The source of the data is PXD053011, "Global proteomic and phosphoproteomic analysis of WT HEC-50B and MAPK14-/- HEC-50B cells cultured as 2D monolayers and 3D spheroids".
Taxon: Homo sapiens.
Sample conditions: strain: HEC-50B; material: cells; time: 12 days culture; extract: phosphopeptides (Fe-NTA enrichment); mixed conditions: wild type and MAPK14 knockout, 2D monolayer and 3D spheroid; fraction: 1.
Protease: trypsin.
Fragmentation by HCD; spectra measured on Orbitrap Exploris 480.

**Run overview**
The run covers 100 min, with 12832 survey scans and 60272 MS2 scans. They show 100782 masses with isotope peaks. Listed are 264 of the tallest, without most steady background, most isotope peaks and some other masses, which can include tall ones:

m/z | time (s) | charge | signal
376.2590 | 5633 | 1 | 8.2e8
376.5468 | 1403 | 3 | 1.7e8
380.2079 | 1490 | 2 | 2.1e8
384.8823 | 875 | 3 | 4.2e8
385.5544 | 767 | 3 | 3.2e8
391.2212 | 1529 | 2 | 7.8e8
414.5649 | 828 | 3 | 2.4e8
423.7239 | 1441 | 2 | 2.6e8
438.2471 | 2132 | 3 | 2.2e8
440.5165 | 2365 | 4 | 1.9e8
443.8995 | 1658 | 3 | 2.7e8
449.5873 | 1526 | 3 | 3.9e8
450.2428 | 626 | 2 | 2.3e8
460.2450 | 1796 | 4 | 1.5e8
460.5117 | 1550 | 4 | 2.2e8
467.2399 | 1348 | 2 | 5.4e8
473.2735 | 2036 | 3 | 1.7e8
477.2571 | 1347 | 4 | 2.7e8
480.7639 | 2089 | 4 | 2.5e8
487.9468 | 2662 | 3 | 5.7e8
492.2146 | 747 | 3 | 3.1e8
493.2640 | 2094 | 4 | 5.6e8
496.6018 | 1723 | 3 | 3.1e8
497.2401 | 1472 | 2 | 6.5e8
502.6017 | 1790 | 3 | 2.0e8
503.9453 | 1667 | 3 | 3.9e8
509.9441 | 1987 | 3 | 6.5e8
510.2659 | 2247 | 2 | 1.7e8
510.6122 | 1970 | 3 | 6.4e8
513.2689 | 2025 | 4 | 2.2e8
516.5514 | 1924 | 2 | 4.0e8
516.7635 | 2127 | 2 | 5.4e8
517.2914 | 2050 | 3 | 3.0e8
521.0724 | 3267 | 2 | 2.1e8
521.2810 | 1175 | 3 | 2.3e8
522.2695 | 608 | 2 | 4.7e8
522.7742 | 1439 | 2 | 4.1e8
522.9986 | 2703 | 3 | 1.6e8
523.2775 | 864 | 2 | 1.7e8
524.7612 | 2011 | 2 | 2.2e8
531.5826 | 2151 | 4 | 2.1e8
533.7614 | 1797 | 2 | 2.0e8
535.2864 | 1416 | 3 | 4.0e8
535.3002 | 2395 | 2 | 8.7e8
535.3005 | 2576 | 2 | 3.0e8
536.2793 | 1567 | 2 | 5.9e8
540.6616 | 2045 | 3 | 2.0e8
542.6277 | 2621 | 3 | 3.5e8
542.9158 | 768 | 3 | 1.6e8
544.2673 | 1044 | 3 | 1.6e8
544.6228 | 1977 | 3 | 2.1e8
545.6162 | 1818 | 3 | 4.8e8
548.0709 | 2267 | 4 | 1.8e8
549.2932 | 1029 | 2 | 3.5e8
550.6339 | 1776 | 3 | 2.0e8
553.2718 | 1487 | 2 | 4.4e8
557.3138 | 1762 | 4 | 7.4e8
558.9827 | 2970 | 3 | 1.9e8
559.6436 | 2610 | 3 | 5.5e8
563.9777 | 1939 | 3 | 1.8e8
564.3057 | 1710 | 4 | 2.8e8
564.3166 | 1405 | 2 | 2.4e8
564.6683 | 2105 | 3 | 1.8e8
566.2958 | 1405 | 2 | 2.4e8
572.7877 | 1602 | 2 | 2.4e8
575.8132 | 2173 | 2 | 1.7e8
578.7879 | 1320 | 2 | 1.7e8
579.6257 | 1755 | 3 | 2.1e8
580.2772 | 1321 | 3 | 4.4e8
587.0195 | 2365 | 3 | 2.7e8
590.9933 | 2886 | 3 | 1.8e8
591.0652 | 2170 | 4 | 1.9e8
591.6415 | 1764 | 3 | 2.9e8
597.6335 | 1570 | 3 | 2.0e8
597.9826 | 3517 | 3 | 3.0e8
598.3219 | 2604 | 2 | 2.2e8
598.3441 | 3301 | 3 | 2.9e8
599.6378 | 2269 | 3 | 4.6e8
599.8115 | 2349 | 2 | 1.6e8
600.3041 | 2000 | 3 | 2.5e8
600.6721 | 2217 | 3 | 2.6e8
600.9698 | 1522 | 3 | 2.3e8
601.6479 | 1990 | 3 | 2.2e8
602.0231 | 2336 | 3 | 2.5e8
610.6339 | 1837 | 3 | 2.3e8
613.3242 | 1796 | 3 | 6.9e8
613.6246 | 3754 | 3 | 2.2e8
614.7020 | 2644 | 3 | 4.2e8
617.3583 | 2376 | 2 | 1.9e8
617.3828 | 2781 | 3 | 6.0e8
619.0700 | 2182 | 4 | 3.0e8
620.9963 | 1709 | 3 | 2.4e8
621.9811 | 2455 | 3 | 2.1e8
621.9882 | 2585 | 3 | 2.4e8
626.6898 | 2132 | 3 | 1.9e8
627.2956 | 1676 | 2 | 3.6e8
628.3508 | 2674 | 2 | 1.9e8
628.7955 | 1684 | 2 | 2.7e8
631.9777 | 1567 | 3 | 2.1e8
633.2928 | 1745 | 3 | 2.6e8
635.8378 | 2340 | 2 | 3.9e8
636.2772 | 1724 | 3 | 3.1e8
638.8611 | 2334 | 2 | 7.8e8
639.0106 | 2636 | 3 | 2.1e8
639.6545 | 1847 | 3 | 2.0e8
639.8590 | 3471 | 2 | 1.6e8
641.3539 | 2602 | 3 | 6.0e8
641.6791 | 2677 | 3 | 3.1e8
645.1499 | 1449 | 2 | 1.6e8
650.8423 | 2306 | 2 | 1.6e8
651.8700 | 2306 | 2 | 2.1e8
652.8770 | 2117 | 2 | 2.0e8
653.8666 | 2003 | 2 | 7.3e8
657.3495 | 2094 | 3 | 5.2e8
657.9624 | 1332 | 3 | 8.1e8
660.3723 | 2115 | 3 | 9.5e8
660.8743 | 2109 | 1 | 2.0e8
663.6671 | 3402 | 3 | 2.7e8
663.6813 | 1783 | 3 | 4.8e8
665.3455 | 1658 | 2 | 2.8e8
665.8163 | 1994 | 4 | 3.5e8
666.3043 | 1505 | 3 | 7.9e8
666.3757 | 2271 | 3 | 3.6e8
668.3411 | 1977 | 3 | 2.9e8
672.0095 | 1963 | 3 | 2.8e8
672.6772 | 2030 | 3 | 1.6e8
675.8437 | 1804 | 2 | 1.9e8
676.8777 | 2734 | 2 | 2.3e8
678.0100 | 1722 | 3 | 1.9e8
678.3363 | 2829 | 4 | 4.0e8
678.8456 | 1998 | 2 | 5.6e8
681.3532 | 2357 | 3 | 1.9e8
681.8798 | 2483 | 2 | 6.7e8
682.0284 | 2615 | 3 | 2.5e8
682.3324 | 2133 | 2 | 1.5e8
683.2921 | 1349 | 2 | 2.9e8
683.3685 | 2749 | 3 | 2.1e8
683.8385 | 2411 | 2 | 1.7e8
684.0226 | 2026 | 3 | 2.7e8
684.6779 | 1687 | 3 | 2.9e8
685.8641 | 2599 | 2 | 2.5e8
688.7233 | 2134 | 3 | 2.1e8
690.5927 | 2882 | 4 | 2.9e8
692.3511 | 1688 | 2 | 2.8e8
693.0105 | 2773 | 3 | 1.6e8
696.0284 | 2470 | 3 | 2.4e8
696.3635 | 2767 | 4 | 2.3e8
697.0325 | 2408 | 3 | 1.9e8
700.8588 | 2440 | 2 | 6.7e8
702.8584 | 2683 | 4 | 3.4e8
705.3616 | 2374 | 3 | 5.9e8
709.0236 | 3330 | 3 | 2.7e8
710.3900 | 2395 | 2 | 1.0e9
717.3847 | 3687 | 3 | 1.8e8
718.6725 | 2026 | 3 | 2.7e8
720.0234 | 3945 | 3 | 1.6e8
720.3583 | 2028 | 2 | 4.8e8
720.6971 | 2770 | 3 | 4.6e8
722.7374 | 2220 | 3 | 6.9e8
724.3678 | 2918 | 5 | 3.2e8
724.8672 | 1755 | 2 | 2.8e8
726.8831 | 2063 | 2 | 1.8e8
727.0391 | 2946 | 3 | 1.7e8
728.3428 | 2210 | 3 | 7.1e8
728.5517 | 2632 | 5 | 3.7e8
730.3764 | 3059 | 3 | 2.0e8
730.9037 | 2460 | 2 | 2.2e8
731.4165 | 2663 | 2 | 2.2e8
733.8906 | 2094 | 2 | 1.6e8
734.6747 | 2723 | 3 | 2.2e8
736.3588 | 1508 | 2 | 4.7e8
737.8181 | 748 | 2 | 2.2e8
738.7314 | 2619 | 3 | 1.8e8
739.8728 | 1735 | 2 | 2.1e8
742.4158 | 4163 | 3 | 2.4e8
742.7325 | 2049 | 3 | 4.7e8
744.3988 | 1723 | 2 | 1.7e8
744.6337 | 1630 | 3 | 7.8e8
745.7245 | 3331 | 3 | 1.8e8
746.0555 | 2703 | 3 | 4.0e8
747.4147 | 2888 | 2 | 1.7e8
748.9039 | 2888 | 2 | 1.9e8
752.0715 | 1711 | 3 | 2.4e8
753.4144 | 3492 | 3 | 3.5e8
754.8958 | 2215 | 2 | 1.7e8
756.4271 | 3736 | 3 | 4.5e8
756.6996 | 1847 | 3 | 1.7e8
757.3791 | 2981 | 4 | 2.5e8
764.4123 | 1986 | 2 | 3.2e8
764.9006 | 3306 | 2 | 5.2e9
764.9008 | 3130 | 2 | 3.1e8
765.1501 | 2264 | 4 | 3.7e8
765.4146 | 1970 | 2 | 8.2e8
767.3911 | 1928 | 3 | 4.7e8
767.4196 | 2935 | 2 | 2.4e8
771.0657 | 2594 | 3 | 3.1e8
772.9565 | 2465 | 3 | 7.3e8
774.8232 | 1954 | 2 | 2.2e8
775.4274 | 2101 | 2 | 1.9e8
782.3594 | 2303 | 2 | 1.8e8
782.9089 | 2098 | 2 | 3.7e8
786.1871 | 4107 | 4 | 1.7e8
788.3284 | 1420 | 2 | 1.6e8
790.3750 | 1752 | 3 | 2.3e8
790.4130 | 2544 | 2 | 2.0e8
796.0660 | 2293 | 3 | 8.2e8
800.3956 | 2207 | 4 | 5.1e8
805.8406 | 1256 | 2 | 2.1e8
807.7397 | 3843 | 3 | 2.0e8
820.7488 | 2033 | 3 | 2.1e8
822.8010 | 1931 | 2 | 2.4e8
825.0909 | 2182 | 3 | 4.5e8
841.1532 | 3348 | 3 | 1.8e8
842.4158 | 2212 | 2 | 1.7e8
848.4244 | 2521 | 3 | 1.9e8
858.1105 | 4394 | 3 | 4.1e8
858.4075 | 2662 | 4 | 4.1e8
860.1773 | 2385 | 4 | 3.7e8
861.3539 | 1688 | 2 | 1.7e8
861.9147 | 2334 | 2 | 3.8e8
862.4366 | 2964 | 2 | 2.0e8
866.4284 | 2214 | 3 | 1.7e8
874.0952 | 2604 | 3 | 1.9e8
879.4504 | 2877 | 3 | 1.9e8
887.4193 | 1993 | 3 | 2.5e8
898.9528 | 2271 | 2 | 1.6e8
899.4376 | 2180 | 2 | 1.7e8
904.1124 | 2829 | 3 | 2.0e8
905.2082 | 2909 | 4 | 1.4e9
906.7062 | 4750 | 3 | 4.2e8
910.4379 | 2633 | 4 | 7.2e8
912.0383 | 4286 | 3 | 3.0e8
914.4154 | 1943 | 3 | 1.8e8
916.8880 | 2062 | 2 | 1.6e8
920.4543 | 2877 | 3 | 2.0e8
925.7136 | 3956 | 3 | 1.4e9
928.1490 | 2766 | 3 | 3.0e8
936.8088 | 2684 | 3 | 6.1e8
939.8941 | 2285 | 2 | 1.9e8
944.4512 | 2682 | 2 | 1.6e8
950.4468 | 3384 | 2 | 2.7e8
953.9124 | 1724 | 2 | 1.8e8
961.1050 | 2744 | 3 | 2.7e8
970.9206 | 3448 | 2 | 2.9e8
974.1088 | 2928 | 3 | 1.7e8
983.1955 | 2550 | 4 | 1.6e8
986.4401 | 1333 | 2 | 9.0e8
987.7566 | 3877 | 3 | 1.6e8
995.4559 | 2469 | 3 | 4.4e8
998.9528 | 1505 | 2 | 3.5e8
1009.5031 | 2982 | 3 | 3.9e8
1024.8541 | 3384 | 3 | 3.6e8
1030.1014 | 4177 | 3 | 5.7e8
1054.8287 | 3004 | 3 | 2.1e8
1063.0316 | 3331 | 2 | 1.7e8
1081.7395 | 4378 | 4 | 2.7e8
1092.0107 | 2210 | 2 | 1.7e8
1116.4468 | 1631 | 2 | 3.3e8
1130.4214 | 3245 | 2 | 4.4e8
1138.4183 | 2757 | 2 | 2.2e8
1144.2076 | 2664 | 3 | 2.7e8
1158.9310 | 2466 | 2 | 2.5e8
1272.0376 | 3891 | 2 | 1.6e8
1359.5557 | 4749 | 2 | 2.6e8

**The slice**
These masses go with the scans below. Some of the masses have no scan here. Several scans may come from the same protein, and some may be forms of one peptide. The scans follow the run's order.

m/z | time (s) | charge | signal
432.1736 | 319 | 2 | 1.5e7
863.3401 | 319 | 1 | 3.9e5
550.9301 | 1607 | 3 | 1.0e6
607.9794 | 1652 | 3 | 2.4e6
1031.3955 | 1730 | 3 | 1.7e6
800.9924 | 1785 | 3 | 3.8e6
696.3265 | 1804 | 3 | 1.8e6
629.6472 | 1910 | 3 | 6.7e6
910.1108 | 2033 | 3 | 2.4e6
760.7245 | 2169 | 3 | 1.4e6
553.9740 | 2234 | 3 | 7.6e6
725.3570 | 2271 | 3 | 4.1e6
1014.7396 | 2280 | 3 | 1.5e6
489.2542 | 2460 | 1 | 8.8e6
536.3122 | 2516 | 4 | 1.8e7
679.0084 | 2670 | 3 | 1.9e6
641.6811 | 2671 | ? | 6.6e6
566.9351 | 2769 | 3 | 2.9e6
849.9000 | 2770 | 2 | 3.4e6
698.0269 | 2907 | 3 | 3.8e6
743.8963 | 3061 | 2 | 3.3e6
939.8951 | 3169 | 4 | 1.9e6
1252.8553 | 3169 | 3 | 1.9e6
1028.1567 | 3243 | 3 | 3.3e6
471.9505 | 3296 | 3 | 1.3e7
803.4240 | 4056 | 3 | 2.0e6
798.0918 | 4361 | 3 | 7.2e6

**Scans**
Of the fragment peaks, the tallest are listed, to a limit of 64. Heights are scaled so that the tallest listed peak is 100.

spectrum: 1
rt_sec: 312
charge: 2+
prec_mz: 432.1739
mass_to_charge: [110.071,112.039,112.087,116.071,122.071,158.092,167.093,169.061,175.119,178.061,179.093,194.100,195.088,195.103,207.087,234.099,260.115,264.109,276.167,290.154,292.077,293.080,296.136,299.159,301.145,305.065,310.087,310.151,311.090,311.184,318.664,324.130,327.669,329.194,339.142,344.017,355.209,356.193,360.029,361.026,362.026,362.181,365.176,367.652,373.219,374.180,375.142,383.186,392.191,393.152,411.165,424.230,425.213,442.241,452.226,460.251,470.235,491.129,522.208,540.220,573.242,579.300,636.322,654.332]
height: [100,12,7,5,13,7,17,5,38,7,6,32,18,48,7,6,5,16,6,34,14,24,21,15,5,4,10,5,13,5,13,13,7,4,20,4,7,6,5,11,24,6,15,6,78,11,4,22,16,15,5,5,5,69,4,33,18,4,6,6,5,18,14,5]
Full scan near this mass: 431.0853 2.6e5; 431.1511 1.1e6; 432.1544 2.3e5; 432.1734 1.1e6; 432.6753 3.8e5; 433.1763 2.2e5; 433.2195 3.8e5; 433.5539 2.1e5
Peak identities: immonium H = 110.071; immonium R-NH3 = 112.087; y1-NH3 = 158.092; GH-CO internal = 167.093; b2-H2O = 169.061; y1 = 175.119; GH internal = 195.088; y2 = 276.167; y5-H3PO4²⁺ = 290.154; a3 = 296.136; HS[+79.9663] internal = 305.065; y6-H3PO4²⁺ = 318.664; b3 = 324.130; y5²⁺ = 339.142; y3-H2O = 355.209; y3-NH3 = 356.193; y6²⁺ = 367.652; y3 = 373.219; p-H3PO4²⁺ = 383.186; b4-H3PO4 = 393.152; y4-H3PO4 = 442.241; b4 = 491.129; y4-H2O = 522.208; y4 = 540.220; y5-H3PO4 = 579.300; y6-H3PO4 = 636.322
Hits:
1) [+42.0106]-SGHS[+79.9663]PTR (almost certain)
From: Aspartyl aminopeptidase (DNPEP, Q9ULA0)

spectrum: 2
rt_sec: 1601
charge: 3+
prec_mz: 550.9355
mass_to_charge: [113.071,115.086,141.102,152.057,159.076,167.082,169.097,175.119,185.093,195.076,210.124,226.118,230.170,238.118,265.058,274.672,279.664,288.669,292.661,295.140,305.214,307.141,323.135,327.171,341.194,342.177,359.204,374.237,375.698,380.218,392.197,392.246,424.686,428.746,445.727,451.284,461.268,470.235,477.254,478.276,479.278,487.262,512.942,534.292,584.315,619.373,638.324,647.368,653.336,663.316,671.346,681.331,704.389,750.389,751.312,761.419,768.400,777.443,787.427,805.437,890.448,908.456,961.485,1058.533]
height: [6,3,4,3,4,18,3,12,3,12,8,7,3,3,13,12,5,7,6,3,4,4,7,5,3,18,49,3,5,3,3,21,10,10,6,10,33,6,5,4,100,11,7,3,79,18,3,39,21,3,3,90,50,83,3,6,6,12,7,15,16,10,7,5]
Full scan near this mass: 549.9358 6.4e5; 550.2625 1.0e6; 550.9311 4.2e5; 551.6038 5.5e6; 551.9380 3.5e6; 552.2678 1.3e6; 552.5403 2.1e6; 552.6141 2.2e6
Peak identities: y1 = 175.119; tag ion = 305.214; b1 = 392.246; b6 = 890.448
Hits:
1) [+304.2071]-SENPTGPTEGSDR (highly likely)
From: Lysophosphatidic acid receptor 1 (LPAR1, Q92633)

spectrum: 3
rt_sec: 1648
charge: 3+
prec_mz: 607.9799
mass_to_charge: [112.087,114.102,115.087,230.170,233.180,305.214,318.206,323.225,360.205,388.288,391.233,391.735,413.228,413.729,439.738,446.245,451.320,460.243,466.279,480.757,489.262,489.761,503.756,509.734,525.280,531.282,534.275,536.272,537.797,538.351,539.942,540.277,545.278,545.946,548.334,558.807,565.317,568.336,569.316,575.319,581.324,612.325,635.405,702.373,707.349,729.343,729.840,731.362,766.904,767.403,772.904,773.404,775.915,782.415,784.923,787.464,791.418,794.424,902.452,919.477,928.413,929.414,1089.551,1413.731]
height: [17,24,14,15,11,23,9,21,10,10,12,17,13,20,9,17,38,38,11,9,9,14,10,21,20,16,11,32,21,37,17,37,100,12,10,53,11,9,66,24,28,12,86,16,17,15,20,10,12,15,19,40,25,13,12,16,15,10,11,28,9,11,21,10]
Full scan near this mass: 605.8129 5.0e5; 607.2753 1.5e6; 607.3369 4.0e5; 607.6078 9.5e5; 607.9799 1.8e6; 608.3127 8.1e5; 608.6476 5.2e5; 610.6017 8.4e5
Peak identities: immonium R-NH3 = 112.087; tag ion = 305.214; y3²⁺ = 318.206; b3²⁺ = 360.205; y1 = 451.320; b5²⁺ = 460.243; b6²⁺ = 503.756; y2 = 538.351; b7-H3PO4²⁺ = 545.278; p-H3PO4³⁺ = 575.319; y3 = 635.405; b3-NH3 = 702.373; b4-NH3 = 773.404; b5-NH3 = 902.452; b5 = 919.477; b7-H3PO4 = 1089.551
Hits:
1) [+304.2071]-REEAEST[+79.9663]PSK[+304.2071] (highly likely)
2) [+304.2071]-REEAES[+79.9663]TPSK[+304.2071] (less likely)
The peaks do not settle the modification site.
From: Pleckstrin homology domain-containing family G member 1 (PLEKHG1, Q9ULL1)

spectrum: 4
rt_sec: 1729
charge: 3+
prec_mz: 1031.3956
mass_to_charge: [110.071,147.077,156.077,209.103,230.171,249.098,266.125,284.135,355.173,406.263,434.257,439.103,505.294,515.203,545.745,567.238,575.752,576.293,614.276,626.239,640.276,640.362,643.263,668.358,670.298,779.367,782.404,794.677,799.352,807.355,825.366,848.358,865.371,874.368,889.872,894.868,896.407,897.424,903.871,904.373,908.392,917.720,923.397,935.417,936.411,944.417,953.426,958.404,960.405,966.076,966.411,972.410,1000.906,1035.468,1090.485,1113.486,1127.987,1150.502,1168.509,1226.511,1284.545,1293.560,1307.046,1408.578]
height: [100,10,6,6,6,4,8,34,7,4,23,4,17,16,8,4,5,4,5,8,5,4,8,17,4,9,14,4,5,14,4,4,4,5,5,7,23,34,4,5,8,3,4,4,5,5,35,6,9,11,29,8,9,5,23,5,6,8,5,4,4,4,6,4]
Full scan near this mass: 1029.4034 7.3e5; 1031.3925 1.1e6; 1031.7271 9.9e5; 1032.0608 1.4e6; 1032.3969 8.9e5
Peak identities: immonium H = 110.071; y1 = 147.077; AH internal = 209.103; y2-H2O = 266.125; y2 = 284.135; y3 = 355.173; a1 = 406.263; b1 = 434.257; b2 = 505.294; y4 = 515.203; y10²⁺ = 545.745; y11²⁺ = 614.276; y5-NH3 = 626.239; a3 = 640.362; y5 = 643.263; b3 = 668.358; b4 = 782.404; y7 = 799.352; y8 = 896.407; b5 = 897.424; y9 = 953.426; y10 = 1090.485; b8-H3PO4 = 1168.509
Hits:
1) [+304.2071]-EAYNDS[+79.9663]SDEES[+79.9663]SSHHGPGVQC[+57.0215]AHQ (less likely)
2) [+304.2071]-EAYNDSS[+79.9663]DEES[+79.9663]SSHHGPGVQC[+57.0215]AHQ (less likely)
3) [+304.2071]-EAYNDS[+79.9663]SDEESS[+79.9663]SHHGPGVQC[+57.0215]AHQ (less likely)
4) [+304.2071]-EAYNDS[+79.9663]SDEESSS[+79.9663]HHGPGVQC[+57.0215]AHQ (less likely)
The peaks do not settle the modification site.
From: DnaJ homolog subfamily A member 2 (DNAJA2, O60884), if the peptide is right

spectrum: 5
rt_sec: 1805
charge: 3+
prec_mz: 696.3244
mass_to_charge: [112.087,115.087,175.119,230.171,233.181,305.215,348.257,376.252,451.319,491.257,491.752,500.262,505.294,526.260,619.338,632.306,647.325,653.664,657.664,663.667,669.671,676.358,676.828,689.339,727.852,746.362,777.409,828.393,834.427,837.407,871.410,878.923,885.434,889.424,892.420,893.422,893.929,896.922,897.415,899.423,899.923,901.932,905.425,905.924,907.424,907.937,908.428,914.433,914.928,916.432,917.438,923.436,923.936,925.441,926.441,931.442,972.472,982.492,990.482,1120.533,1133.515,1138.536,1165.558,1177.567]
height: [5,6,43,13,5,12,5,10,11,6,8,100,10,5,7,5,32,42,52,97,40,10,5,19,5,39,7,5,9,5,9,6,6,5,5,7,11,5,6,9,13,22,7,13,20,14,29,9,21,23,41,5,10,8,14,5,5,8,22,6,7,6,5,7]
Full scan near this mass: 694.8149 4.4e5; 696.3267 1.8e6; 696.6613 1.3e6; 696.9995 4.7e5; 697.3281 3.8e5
Peak identities: immonium R-NH3 = 112.087; y1 = 175.119; tag ion = 305.215; a1 = 348.257; b1 = 376.252; y9-H2O²⁺ = 491.257; y9-NH3²⁺ = 491.752; y9²⁺ = 500.262; b2 = 505.294; b3 = 619.338; p-H3PO4³⁺ = 663.667; b4 = 676.358; y6 = 689.339; y7 = 746.362; b5 = 777.409; b6 = 834.427; y8-NH3 = 885.434; b16-H3PO4²⁺ = 907.937; y9-NH3 = 982.492; b8-H3PO4 = 990.482
Hits:
1) [+304.2071]-AENGTGSS[+79.9663]PRGPGC[+57.0215]SLR (highly likely)
2) [+304.2071]-AENGTGS[+79.9663]SPRGPGC[+57.0215]SLR (less likely)
The peaks do not settle the modification site.
From: Exosome complex component RRP46 (EXOSC5, Q9NQT4)

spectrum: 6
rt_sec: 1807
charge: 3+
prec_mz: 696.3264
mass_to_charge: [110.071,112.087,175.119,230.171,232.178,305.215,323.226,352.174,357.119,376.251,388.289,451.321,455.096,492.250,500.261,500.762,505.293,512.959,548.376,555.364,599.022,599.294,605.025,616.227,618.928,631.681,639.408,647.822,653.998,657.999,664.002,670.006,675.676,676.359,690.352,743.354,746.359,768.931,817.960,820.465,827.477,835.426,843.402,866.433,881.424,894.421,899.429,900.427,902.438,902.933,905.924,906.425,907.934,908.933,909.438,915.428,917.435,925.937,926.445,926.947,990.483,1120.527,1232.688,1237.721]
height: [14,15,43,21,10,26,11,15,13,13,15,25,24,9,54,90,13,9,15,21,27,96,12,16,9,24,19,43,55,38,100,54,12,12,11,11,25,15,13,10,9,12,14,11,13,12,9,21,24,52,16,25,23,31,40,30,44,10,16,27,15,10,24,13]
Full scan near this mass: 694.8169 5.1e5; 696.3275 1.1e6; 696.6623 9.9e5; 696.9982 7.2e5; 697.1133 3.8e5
Same precursor as scan 5 and at about the same time. Recurring here: scan 5's b1, b2, b4, y1, y7 and y9²⁺.
Peak identities: immonium R-NH3 = 112.087; y1 = 175.119; tag ion = 305.215; b1 = 376.251; y9²⁺ = 500.261; b2 = 505.293; b4 = 676.359; y7 = 746.359; b16-H3PO4²⁺ = 907.934; b8-H3PO4 = 990.483
Hits:
1) [+304.2071]-AENGTGSS[+79.9663]PRGPGC[+57.0215]SLR (more likely than not)
2) [+304.2071]-AENGT[+79.9663]GSSPRGPGC[+57.0215]SLR (less likely)
3) [+304.2071]-AENGTGS[+79.9663]SPRGPGC[+57.0215]SLR (less likely)
The peaks do not settle the modification site.
From: Exosome complex component RRP46 (EXOSC5, Q9NQT4)

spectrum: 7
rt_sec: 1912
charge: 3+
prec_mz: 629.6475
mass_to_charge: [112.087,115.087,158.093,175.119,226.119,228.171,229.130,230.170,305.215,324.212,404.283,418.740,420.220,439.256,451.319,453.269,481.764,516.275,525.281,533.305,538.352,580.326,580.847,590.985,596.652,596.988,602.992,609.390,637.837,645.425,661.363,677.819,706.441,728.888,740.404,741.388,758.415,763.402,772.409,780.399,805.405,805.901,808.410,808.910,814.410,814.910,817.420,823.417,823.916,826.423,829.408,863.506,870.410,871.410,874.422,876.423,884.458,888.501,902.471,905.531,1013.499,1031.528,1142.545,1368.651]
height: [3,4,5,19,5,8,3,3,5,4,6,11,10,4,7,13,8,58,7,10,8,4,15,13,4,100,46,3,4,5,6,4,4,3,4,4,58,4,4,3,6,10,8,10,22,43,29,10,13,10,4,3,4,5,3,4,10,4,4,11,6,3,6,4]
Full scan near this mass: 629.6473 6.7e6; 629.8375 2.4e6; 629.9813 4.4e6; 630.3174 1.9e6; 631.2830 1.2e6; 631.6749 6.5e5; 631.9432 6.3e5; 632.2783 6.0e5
Peak identities: immonium R-NH3 = 112.087; y1-NH3 = 158.093; y1 = 175.119; PQ internal = 226.119; y2-NH3 = 229.130; tag ion = 305.215; b3²⁺ = 324.212; b1 = 404.283; y4 = 420.220; b6²⁺ = 481.764; y5-NH3 = 516.275; y5 = 533.305; p-H3PO4³⁺ = 596.988; y6 = 661.363; b9²⁺ = 677.819; b11-H3PO4²⁺ = 728.888; y7-H2O = 740.404; y7-NH3 = 741.388; y7 = 758.415; b12-H3PO4²⁺ = 772.409; y9-H3PO4 = 884.458; y10-H3PO4 = 1013.499; y11-H3PO4 = 1142.545
Hits:
1) [+304.2071]-VSREEGS[+79.9663]PQLSSAR (almost certain)
From: Pleckstrin homology domain-containing family G member 1 (PLEKHG1, Q9ULL1)

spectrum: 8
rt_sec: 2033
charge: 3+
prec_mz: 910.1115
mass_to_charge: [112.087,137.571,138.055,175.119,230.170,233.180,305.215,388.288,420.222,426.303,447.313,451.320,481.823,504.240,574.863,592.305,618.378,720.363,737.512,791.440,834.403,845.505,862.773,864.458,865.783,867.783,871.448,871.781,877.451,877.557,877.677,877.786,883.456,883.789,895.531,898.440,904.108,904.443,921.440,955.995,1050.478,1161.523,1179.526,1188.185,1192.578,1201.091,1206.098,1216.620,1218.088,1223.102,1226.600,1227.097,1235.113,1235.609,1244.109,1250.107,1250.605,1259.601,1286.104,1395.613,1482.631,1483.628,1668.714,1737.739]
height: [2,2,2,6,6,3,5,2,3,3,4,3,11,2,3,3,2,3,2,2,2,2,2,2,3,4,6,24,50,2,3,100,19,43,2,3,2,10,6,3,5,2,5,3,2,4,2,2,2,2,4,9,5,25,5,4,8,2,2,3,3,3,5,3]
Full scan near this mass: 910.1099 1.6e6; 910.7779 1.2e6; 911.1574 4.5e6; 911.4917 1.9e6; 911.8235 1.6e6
Peak identities: immonium R-NH3 = 112.087; y1 = 175.119; tag ion = 305.215; y4 = 420.222; b2²⁺ = 447.313; b3-H3PO4²⁺ = 481.823; y5-NH3 = 504.240; b4-H3PO4²⁺ = 574.863; y6 = 592.305; b5-H3PO4²⁺ = 618.378; y7 = 720.363; b1 = 737.512; y8 = 834.403; p-H3PO4³⁺ = 877.451; p-H3PO4³⁺ iso1 = 877.786; p-H2O³⁺ = 904.108; b9²⁺ = 904.443; y9 = 921.440; b11-H3PO4²⁺ = 955.995; y10 = 1050.478; y11-H2O = 1161.523; y11 = 1179.526; y13 = 1395.613; y14 = 1482.631; y14 iso1 = 1483.628; y15 = 1668.714; y16-H3PO4 = 1737.739
Hits:
1) [+304.2071]-K[+304.2071]RS[+79.9663]WSSEEESNQATGTSR (almost certain)
From: F-box DNA helicase 1 (FBH1, Q8NFZ0)

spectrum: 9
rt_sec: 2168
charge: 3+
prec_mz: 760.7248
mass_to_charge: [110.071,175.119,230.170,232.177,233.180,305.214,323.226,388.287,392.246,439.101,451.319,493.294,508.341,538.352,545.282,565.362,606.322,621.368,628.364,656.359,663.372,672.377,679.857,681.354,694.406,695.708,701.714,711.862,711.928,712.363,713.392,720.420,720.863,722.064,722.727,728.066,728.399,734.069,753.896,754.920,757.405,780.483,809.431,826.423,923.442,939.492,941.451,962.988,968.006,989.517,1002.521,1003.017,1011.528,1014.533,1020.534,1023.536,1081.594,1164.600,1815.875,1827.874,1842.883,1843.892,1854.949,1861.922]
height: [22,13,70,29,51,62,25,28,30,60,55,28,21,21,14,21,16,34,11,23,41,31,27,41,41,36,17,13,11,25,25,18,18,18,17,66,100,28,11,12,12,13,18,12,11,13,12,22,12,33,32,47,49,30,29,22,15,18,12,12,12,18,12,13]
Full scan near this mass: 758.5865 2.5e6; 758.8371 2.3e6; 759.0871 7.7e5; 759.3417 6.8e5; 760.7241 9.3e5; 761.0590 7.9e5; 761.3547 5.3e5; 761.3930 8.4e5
Peak identities: tag ion = 305.214; b1 = 392.246; y1 = 451.319; b2 = 493.294; y2 = 565.362; y5²⁺ = 621.368; a3 = 628.364; b3 = 656.359; y3 = 694.406; y7-H3PO4²⁺ = 713.392; p-H3PO4³⁺ = 728.066; p-H3PO4³⁺ iso1 = 728.399; b4 = 757.405; y4 = 809.431; b5-H3PO4 = 826.423; b6-H3PO4 = 941.451
Hits:
1) [+304.2071]-STYTS[+79.9663]DK[+304.2071]DENK[+304.2071] (almost certain)
From: Zinc finger CCCH domain-containing protein 15 (ZC3H15, Q8WU90)

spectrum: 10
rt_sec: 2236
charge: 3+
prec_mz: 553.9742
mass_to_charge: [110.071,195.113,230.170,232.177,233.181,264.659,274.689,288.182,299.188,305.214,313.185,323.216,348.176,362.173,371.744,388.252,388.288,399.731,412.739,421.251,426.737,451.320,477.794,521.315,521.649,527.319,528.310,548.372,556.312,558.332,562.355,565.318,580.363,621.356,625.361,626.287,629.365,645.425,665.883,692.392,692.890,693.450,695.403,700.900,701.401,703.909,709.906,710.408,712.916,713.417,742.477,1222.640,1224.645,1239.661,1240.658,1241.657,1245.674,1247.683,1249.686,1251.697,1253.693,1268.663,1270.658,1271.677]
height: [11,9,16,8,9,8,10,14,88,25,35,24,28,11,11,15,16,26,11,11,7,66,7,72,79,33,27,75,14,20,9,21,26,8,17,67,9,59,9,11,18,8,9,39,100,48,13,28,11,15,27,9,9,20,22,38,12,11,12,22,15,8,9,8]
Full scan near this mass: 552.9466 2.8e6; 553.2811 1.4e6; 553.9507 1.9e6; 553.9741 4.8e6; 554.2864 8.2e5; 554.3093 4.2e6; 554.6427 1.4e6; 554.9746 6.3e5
Peak identities: b2²⁺ = 288.182; tag ion = 305.214; b5-H3PO4²⁺ = 399.731; y1 = 451.320; p-H3PO4³⁺ = 521.315; p-H3PO4³⁺ iso1 = 521.649; b8-H3PO4²⁺ = 556.312; b2-NH3 = 558.332; y2-H2O = 562.355; y2 = 580.363; y3 = 693.450; y8 = 1241.657
Hits:
1) [+304.2071]-NRPGS[+79.9663]ALEK[+304.2071] (almost certain)
From: Cytochrome b-c1 complex subunit 1, mitochondrial (UQCRC1, P31930)

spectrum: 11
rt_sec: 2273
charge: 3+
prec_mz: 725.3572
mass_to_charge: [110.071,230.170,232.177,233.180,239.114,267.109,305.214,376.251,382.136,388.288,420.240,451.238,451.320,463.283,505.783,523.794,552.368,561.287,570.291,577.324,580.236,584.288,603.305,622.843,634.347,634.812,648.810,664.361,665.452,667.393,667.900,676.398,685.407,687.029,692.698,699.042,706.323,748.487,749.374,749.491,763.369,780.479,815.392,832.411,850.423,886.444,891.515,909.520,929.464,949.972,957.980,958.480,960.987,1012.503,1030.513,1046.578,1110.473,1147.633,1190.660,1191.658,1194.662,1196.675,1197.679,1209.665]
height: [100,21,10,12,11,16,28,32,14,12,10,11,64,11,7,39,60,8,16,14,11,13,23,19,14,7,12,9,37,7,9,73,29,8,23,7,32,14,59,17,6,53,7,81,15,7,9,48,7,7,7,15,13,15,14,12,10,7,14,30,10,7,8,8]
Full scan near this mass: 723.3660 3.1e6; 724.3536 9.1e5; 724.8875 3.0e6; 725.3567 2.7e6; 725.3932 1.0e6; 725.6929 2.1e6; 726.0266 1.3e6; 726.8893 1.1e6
Peak identities: immonium H = 110.071; TH internal = 239.114; HE internal = 267.109; tag ion = 305.214; b1 = 376.251; HED internal = 382.136; y1 = 451.320; b2 = 463.283; y6²⁺ = 523.794; y2 = 552.368; b3 = 577.324; PTHED internal = 580.236; b9-H3PO4²⁺ = 584.288; y8²⁺ = 622.843; b4 = 634.347; b10-H3PO4²⁺ = 648.810; y9-H3PO4²⁺ = 664.361; y3 = 665.452; p-H3PO4³⁺ = 692.698; b11-H3PO4²⁺ = 706.323; b5 = 749.374; y4 = 780.479; b6-H3PO4 = 832.411; y5-H2O = 891.515; y5 = 909.520; b7-H3PO4 = 929.464; b8-H3PO4 = 1030.513; y6 = 1046.578; b8-H2O = 1110.473; y7 = 1147.633
Hits:
1) [+304.2071]-ASNGDT[+79.9663]PTHEDLTK[+304.2071] (almost certain)
From: Protein 4.1 (EPB41, P11171)

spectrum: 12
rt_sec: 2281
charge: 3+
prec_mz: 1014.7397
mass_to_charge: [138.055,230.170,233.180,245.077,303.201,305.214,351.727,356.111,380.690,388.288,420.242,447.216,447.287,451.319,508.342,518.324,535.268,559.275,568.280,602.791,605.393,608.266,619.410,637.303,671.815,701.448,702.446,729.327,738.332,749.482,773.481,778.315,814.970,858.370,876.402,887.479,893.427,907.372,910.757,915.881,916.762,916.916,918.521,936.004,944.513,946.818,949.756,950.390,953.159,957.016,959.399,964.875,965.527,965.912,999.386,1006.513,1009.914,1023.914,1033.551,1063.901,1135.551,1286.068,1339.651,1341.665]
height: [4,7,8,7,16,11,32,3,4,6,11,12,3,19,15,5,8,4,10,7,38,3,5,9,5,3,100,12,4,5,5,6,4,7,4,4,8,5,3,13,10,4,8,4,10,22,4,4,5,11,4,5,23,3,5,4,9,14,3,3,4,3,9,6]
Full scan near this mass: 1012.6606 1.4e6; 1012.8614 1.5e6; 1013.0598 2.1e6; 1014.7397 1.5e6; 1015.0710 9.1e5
Peak identities: DE internal = 245.077; y3²⁺ = 303.201; tag ion = 305.214; y4²⁺ = 351.727; b1 = 420.242; b5²⁺ = 447.216; y1 = 451.319; y2 = 508.342; b2 = 535.268; b7-H2O²⁺ = 559.275; b7²⁺ = 568.280; b8-H3PO4²⁺ = 602.791; y3 = 605.393; y4 = 702.446; b5-NH3 = 876.402; b5 = 893.427; y6 = 918.521; b6 = 1006.513; y7 = 1033.551; b7 = 1135.551
Hits:
1) [+304.2071]-DDRSDIES[+79.9663]S[+79.9663]S[+79.9663]DEEDSEPPGK[+304.2071] (highly likely)
From: Ceramide synthase 6 (CERS6, Q6ZMG9)

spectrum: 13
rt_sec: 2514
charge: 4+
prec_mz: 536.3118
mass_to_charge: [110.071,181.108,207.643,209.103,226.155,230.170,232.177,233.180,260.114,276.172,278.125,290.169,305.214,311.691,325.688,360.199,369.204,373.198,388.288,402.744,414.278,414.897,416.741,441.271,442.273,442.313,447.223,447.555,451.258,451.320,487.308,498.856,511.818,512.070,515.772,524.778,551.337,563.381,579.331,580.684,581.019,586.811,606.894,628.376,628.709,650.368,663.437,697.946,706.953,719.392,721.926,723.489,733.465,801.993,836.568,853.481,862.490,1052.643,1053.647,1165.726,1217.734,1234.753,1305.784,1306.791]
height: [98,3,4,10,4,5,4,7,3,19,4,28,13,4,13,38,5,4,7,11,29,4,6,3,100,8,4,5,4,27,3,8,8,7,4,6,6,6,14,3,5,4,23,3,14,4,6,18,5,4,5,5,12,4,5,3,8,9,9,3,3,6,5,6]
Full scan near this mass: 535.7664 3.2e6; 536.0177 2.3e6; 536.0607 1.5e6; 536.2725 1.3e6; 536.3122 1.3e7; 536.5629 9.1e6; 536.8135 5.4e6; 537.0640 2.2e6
Peak identities: immonium H = 110.071; HA-CO internal = 181.108; HA internal = 209.103; b2²⁺ = 290.169; tag ion = 305.214; b3²⁺ = 325.688; b4-H3PO4²⁺ = 360.199; a1 = 414.278; b5-H3PO4²⁺ = 416.741; b1 = 442.273; y2²⁺ = 442.313; y1 = 451.320; y3²⁺ = 498.856; p-H3PO4⁴⁺ = 511.818; p-H3PO4⁴⁺ iso1 = 512.070; b7-H3PO4²⁺ = 524.778; a2 = 551.337; y4²⁺ = 563.381; b2 = 579.331; y5²⁺ = 606.894; b3 = 650.368; y6²⁺ = 663.437; y7-H3PO4²⁺ = 697.946; b4-H3PO4 = 719.392; y8-H3PO4²⁺ = 733.465; y9-H3PO4²⁺ = 801.993
Hits:
1) [+304.2071]-HHAS[+79.9663]ISELK[+304.2071]K[+304.2071] (almost certain)
From: Protein 4.1 (EPB41, P11171)

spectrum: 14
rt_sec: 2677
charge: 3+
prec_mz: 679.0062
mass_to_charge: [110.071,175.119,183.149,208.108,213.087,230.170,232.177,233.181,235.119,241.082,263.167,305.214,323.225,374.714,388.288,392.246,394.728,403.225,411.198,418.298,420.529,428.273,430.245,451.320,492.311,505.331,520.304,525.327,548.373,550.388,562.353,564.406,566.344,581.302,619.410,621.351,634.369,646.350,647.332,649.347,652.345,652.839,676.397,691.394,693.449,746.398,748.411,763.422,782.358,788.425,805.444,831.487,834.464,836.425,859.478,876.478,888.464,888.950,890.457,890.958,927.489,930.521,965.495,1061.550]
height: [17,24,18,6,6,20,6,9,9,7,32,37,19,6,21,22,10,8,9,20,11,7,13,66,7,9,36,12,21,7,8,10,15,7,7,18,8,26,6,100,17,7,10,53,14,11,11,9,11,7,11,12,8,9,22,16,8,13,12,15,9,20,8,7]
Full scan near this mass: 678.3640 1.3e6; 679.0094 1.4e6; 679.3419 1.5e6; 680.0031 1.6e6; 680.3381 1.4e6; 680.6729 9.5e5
Peak identities: y1 = 175.119; y4²⁺ = 263.167; tag ion = 305.214; y7-H3PO4²⁺ = 374.714; y8-H3PO4²⁺ = 403.225; b1 = 418.298; y3 = 428.273; b2 = 505.331; y4 = 525.327; b3 = 634.369; p-H3PO4³⁺ = 646.350; b4 = 691.394; y8-H3PO4 = 805.444; a6 = 831.487; b6 = 859.478; y9-H3PO4 = 876.478; b7 = 930.521
Hits:
1) [+304.2071]-LSEGPAAMAGPGS[+79.9663]PPRR (almost certain)
From: AP-4 complex accessory subunit RUSC2 (RUSC2, Q8N2Y8)

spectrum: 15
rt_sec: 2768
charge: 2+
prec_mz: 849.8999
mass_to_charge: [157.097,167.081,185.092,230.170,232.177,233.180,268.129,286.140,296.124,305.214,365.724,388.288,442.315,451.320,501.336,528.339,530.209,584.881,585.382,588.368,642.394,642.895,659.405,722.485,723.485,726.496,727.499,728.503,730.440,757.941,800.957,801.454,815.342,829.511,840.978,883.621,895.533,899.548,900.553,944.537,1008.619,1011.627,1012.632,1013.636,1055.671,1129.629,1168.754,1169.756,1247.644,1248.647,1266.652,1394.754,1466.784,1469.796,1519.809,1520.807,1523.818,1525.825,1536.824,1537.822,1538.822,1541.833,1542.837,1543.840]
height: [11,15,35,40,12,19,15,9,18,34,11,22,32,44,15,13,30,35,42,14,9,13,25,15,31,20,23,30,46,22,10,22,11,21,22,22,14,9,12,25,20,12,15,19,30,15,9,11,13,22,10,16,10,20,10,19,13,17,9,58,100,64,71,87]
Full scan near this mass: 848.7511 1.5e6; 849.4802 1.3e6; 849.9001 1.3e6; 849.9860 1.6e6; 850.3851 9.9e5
Peak identities: y2-H3PO4 = 185.092; tag ion = 305.214; b2 = 501.336; b3 = 588.368; b4 = 659.405; b5 = 730.440; b6 = 829.511; b7 = 944.537
Hits:
1) [+304.2071]-PVSAAVDANASES[+79.9663]P (more likely than not)
2) [+304.2071]-PVSAAVDANAS[+79.9663]ESP (less likely)
The peaks do not settle the modification site.
From: Golgi reassembly-stacking protein 2 (GORASP2, Q9H8Y8)

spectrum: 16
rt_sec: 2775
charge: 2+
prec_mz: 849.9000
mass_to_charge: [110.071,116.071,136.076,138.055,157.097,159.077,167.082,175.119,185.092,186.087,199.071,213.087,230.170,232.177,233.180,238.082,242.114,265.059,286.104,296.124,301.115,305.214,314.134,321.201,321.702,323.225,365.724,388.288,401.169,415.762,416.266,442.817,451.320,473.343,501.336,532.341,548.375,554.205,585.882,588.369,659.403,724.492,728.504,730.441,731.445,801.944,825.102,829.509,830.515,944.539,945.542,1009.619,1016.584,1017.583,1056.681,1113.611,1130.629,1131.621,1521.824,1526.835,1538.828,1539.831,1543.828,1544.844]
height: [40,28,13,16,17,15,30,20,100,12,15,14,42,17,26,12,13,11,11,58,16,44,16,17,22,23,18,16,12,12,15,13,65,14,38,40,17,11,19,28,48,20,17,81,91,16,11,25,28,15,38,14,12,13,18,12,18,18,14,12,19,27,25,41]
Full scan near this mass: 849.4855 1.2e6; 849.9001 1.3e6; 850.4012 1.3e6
Peak identities: y1 = 116.071; y2-H3PO4 = 185.092; y2-H2O = 265.059; DAN internal = 301.115; tag ion = 305.214; y3-H3PO4 = 314.134; y4-H3PO4 = 401.169; a2 = 473.343; b2 = 501.336; b3 = 588.369; b4 = 659.403; b5 = 730.441; b6 = 829.509; b7 = 944.539
Hits:
1) [+304.2071]-PVSAAVDANASES[+79.9663]P (almost certain)
From: Golgi reassembly-stacking protein 2 (GORASP2, Q9H8Y8)

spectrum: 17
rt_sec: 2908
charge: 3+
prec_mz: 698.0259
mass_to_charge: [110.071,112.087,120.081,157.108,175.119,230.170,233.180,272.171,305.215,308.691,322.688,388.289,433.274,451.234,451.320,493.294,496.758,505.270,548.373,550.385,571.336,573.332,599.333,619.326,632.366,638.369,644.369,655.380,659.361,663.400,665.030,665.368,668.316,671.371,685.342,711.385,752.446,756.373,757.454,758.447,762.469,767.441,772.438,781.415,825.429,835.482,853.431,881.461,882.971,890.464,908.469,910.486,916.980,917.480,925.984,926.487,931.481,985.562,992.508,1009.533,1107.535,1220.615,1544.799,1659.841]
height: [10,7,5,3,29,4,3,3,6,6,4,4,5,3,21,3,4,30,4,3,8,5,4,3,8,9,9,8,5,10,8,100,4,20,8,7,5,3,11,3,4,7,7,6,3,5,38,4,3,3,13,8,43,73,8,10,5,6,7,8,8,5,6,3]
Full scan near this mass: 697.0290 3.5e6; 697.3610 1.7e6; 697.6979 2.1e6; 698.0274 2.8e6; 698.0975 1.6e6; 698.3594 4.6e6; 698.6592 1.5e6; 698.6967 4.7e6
Peak identities: immonium H = 110.071; immonium R-NH3 = 112.087; immonium F = 120.081; y1-H2O = 157.108; y1 = 175.119; tag ion = 305.215; b1 = 433.274; y3 = 451.234; y8-NH3²⁺ = 496.758; y8²⁺ = 505.270; b8-H3PO4²⁺ = 571.336; b3-H3PO4 = 573.332; y10²⁺ = 619.326; b4-H3PO4 = 644.369; b10-H3PO4²⁺ = 655.380; p-H3PO4³⁺ = 665.368; y5-NH3 = 668.316; y5 = 685.342; y12²⁺ = 711.385; y6 = 756.373; b5-H3PO4 = 757.454; b12-H3PO4²⁺ = 772.438; y14-H3PO4²⁺ = 781.415; y7 = 853.431; b14-H3PO4²⁺ = 910.486; b7-H3PO4 = 985.562; y8-NH3 = 992.508; y8 = 1009.533; y9-NH3 = 1107.535; y10-NH3 = 1220.615
Hits:
1) [+304.2071]-QAS[+79.9663]ALIDRPAPHFER (almost certain)
From: Protein 4.1 (EPB41, P11171)

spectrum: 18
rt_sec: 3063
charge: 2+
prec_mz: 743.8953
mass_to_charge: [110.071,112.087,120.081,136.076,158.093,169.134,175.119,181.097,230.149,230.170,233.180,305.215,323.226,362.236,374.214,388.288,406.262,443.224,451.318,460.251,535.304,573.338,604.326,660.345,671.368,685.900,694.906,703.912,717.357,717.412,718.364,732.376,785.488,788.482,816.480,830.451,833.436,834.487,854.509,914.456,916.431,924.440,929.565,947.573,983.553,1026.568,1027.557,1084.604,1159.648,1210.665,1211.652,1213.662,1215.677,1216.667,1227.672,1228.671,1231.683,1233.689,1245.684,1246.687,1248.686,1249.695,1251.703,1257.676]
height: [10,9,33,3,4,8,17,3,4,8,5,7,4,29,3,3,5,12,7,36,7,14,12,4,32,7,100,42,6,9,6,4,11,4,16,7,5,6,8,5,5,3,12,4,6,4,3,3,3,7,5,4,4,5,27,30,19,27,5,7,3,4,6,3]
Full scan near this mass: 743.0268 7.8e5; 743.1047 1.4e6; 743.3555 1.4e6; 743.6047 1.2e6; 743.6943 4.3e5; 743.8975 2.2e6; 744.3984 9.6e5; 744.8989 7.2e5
Peak identities: immonium R-NH3 = 112.087; y1-NH3 = 158.093; y1 = 175.119; tag ion = 305.215; b1 = 406.262; y4-NH3 = 443.224; y4 = 460.251; b2 = 535.304; y5 = 573.338; b3-H3PO4 = 604.326; p-H3PO4²⁺ = 694.906; b4-H3PO4 = 717.412; y7 = 785.488; b5-H3PO4 = 816.480; y8-H3PO4 = 854.509; b5 = 914.456; b6-H3PO4 = 929.565; y9-H3PO4 = 983.553
Hits:
1) [+304.2071]-TES[+79.9663]LVIPSTR (almost certain)
From: Phosphofurin acidic cluster sorting protein 2 (PACS2, Q86VP3)

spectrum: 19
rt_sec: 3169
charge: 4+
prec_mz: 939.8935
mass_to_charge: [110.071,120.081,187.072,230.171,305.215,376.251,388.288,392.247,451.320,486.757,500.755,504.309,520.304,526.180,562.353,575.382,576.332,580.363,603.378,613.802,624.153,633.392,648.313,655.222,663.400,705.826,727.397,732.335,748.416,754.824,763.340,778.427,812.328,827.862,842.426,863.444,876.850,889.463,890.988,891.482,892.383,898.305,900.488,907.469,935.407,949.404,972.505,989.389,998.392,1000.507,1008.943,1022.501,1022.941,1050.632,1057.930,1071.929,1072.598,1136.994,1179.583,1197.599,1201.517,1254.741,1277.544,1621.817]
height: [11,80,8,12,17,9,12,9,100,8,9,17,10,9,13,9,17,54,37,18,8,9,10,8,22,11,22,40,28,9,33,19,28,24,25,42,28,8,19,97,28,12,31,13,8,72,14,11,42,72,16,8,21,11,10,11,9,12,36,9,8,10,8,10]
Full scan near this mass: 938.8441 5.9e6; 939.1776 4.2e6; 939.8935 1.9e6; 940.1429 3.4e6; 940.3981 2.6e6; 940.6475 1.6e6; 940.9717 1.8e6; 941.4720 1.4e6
Peak identities: immonium H = 110.071; immonium F = 120.081; DA internal = 187.072; tag ion = 305.215; b1 = 392.247; y1 = 451.320; b6²⁺ = 500.755; b2 = 520.304; y2-H2O = 562.353; y2 = 580.363; b8²⁺ = 613.802; PES[+79.9663]DD internal = 624.153; b3 = 633.392; b9-H3PO4²⁺ = 648.313; y3-CH4SO = 663.400; b10-H3PO4²⁺ = 705.826; y3 = 727.397; b4 = 748.416; b11-H3PO4²⁺ = 763.340; y4-CH4SO = 778.427; b11²⁺ = 812.328; b12-H3PO4²⁺ = 827.862; y4 = 842.426; b5 = 863.444; b12²⁺ = 876.850; b13-H3PO4²⁺ = 892.383; y5-CH4SO = 907.469; b14-H3PO4²⁺ = 949.404; a6 = 972.505; b14-H2O²⁺ = 989.389; b14²⁺ = 998.392; b6 = 1000.507; y6-CH4SO = 1022.501; b15-H3PO4²⁺ = 1022.941; b15²⁺ = 1071.929; b17-H3PO4²⁺ = 1136.994; y7 = 1201.517
Hits:
1) [+304.2071]-SQLDDHPES[+79.9663]DDEENFIDANDDEDM[+15.9949]EK[+304.2071] (almost certain)
From: CCAAT/enhancer-binding protein zeta (CEBPZ, Q03701)

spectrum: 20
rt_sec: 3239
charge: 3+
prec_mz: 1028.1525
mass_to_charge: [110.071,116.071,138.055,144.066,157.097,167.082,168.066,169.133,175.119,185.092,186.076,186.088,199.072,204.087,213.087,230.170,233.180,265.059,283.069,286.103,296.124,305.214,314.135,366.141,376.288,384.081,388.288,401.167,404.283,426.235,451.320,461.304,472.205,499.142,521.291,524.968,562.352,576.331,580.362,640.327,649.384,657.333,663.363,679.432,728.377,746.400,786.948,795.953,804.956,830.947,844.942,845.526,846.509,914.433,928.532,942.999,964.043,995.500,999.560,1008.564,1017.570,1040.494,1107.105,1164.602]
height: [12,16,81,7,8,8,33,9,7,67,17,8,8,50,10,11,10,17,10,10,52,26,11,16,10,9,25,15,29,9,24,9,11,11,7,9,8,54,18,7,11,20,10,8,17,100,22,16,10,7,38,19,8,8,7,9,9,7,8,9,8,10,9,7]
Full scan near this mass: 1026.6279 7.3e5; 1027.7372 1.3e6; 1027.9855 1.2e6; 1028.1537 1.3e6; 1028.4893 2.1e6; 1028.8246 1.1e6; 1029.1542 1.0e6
Peak identities: y1 = 116.071; y2-H3PO4 = 185.092; AN internal = 186.088; y2-H2O = 265.059; y2 = 283.069; tag ion = 305.214; y3-H3PO4 = 314.135; a1 = 376.288; DST[+79.9663] internal = 384.081; y4-H3PO4 = 401.167; b1 = 404.283; PVSAA internal = 426.235; b2 = 461.304; y5-H3PO4 = 472.205; y4 = 499.142; EK[+304.2071] internal = 562.352; b3 = 576.331; SEK[+304.2071] internal = 649.384; b4 = 663.363; b5-H3PO4 = 746.400; b10-H3PO4²⁺ = 795.953; b10²⁺ = 844.942; b12²⁺ = 942.999; p-H3PO4³⁺ = 995.500; b15-H3PO4²⁺ = 1008.564; b7 = 1040.494; b17²⁺ = 1164.602
Hits:
1) [+304.2071]-VGDST[+79.9663]PVSEK[+304.2071]PVSAAVDANASES[+79.9663]P (highly likely)
From: Golgi reassembly-stacking protein 2 (GORASP2, Q9H8Y8)

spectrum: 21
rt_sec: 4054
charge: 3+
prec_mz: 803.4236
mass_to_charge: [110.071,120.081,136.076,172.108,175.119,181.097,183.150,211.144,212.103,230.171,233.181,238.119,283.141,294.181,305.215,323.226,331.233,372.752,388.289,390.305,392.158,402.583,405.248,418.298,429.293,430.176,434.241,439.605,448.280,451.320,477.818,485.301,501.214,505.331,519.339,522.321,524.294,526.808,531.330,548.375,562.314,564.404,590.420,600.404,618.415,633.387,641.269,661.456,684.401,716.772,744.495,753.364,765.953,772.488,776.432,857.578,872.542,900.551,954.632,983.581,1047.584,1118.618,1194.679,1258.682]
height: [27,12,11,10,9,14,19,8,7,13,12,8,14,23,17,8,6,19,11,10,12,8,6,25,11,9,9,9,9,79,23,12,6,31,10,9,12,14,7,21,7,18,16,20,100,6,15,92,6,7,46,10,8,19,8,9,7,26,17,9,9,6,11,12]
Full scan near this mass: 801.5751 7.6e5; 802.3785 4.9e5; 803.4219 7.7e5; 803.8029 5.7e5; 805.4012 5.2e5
Peak identities: LP-CO internal = 183.150; LP internal = 211.144; PGQ internal = 283.141; tag ion = 305.215; y3²⁺ = 331.233; y4-H3PO4²⁺ = 372.752; a1 = 390.305; T[+79.9663]PI internal = 392.158; b1 = 418.298; y5-H3PO4²⁺ = 429.293; PGQM[+15.9949] internal = 430.176; y1 = 451.320; y6-H3PO4²⁺ = 477.818; PGQM[+15.9949]A internal = 501.214; b2 = 505.331; y6²⁺ = 526.808; y2 = 564.404; a3 = 590.420; b3-H2O = 600.404; b3 = 618.415; y3 = 661.456; y4-H3PO4 = 744.495; b5 = 772.488; y5-H3PO4 = 857.578; b6 = 900.551; y6-H3PO4 = 954.632; b7-CH4SO = 983.581; b7 = 1047.584; b8 = 1118.618; b10-H3PO4 = 1258.682
Hits:
1) [+304.2071]-ISLPGQM[+15.9949]AGT[+79.9663]PIT[+79.9663]PLK[+304.2071] (almost certain)
From: Golgi reassembly-stacking protein 2 (GORASP2, Q9H8Y8)

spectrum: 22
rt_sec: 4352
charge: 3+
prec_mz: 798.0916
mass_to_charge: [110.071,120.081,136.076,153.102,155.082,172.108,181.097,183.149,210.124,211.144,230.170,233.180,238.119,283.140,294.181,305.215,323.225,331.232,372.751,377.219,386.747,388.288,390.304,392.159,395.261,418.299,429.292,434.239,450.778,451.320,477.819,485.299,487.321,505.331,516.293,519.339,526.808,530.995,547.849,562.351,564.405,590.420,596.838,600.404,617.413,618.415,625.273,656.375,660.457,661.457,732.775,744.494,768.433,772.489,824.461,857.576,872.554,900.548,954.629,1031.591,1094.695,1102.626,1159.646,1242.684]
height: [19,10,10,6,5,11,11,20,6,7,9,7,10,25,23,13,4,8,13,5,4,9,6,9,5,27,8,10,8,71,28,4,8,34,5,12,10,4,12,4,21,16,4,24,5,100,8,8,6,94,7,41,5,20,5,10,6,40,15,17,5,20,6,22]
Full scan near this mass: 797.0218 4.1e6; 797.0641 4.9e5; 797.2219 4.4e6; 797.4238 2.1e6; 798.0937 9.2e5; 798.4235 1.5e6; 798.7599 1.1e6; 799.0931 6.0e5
Against scan 21, the neutral mass is about 16.00 Da lighter. The peaks in common include that scan's b3, b5, b6, y1, y2, y3, y3²⁺ and y6²⁺. Shifted by that mass: scan 21's b7 to 1031.591, b8 to 1102.626.
Peak identities: PG internal = 155.082; LP-CO internal = 183.149; LP internal = 211.144; PGQ internal = 283.140; tag ion = 305.215; y3²⁺ = 331.232; y4-H3PO4²⁺ = 372.751; a1 = 390.304; T[+79.9663]PI internal = 392.159; b1 = 418.299; y5-H3PO4²⁺ = 429.292; y1 = 451.320; y6-H3PO4²⁺ = 477.819; b2-H2O = 487.321; b2 = 505.331; y6²⁺ = 526.808; y2 = 564.405; a3 = 590.420; y8-H3PO4²⁺ = 596.838; b3-H2O = 600.404; b3 = 618.415; y3 = 661.457; y4-H3PO4 = 744.494; b5 = 772.489; y4-H2O = 824.461; y5-H3PO4 = 857.576; a6 = 872.554; b6 = 900.548; y6-H3PO4 = 954.629; b7 = 1031.591; b8 = 1102.626; b9 = 1159.646; b10-H3PO4 = 1242.684
Hits:
1) [+304.2071]-ISLPGQMAGT[+79.9663]PIT[+79.9663]PLK[+304.2071] (almost certain)
From: Golgi reassembly-stacking protein 2 (GORASP2, Q9H8Y8)

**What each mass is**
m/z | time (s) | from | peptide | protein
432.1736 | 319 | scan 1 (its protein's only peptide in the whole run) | [+42.0106]-SGHS[+79.9663]PTR | DNPEP (rests on one peptide)
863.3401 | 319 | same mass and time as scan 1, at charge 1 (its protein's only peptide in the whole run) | [+42.0106]-SGHS[+79.9663]PTR | DNPEP (rests on one peptide)
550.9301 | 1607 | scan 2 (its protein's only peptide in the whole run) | [+304.2071]-SENPTGPTEGSDR | LPAR1 (rests on one peptide)
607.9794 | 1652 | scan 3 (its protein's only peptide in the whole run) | [+304.2071]-REEAEST[+79.9663]PSK[+304.2071] (site uncertain) | PLEKHG1 (rests on one peptide)
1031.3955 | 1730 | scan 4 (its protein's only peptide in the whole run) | [+304.2071]-EAYNDS[+79.9663]SDEES[+79.9663]SSHHGPGVQC[+57.0215]AHQ (only a guess) | DNAJA2, if the peptide is right (rests on one peptide)
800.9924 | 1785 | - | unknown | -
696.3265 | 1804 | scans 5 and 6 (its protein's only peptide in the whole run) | [+304.2071]-AENGTGSS[+79.9663]PRGPGC[+57.0215]SLR (site uncertain) | EXOSC5 (rests on one peptide)
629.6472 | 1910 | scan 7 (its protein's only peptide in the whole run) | [+304.2071]-VSREEGS[+79.9663]PQLSSAR | PLEKHG1 (rests on one peptide)
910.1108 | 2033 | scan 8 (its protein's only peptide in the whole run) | [+304.2071]-K[+304.2071]RS[+79.9663]WSSEEESNQATGTSR | FBH1 (rests on one peptide)
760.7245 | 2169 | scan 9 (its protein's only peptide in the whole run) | [+304.2071]-STYTS[+79.9663]DK[+304.2071]DENK[+304.2071] | ZC3H15 (rests on one peptide)
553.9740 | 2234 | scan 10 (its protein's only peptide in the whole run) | [+304.2071]-NRPGS[+79.9663]ALEK[+304.2071] | UQCRC1 (rests on one peptide)
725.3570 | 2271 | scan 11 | [+304.2071]-ASNGDT[+79.9663]PTHEDLTK[+304.2071] | EPB41
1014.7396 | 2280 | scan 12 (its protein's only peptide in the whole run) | [+304.2071]-DDRSDIES[+79.9663]S[+79.9663]S[+79.9663]DEEDSEPPGK[+304.2071] | CERS6 (rests on one peptide)
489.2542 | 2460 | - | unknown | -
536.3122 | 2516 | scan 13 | [+304.2071]-HHAS[+79.9663]ISELK[+304.2071]K[+304.2071] | EPB41
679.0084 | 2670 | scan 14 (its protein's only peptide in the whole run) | [+304.2071]-LSEGPAAMAGPGS[+79.9663]PPRR | RUSC2 (rests on one peptide)
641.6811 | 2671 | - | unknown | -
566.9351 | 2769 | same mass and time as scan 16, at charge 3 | [+304.2071]-PVSAAVDANASES[+79.9663]P | GORASP2
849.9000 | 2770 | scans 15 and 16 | [+304.2071]-PVSAAVDANASES[+79.9663]P | GORASP2
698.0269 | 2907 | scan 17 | [+304.2071]-QAS[+79.9663]ALIDRPAPHFER | EPB41
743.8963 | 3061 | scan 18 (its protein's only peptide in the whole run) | [+304.2071]-TES[+79.9663]LVIPSTR | PACS2 (rests on one peptide)
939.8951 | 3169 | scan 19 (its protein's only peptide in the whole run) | [+304.2071]-SQLDDHPES[+79.9663]DDEENFIDANDDEDM[+15.9949]EK[+304.2071] | CEBPZ (rests on one peptide)
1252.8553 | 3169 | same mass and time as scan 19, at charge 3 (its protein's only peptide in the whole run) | [+304.2071]-SQLDDHPES[+79.9663]DDEENFIDANDDEDM[+15.9949]EK[+304.2071] | CEBPZ (rests on one peptide)
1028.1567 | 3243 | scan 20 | [+304.2071]-VGDST[+79.9663]PVSEK[+304.2071]PVSAAVDANASES[+79.9663]P | GORASP2
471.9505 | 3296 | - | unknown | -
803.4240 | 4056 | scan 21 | [+304.2071]-ISLPGQM[+15.9949]AGT[+79.9663]PIT[+79.9663]PLK[+304.2071] | GORASP2
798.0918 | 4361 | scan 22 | [+304.2071]-ISLPGQMAGT[+79.9663]PIT[+79.9663]PLK[+304.2071] | GORASP2

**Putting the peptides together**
- Scans 3 and 7: 2 peptides of Pleckstrin homology domain-containing family G member 1 (PLEKHG1, Q9ULL1). These scans cover residues 491-504 and 676-685 of its 1385 residues.
- Scans 11, 13 and 17: 3 peptides of Protein 4.1 (EPB41, P11171). These scans cover residues 55-68, 519-533 and 681-690 of its 864 residues.
- Scans 15, 16, 20, 21 and 22: 3 peptides of Golgi reassembly-stacking protein 2 (GORASP2, Q9H8Y8). These scans cover residues 213-228 and 429-452 of its 452 residues.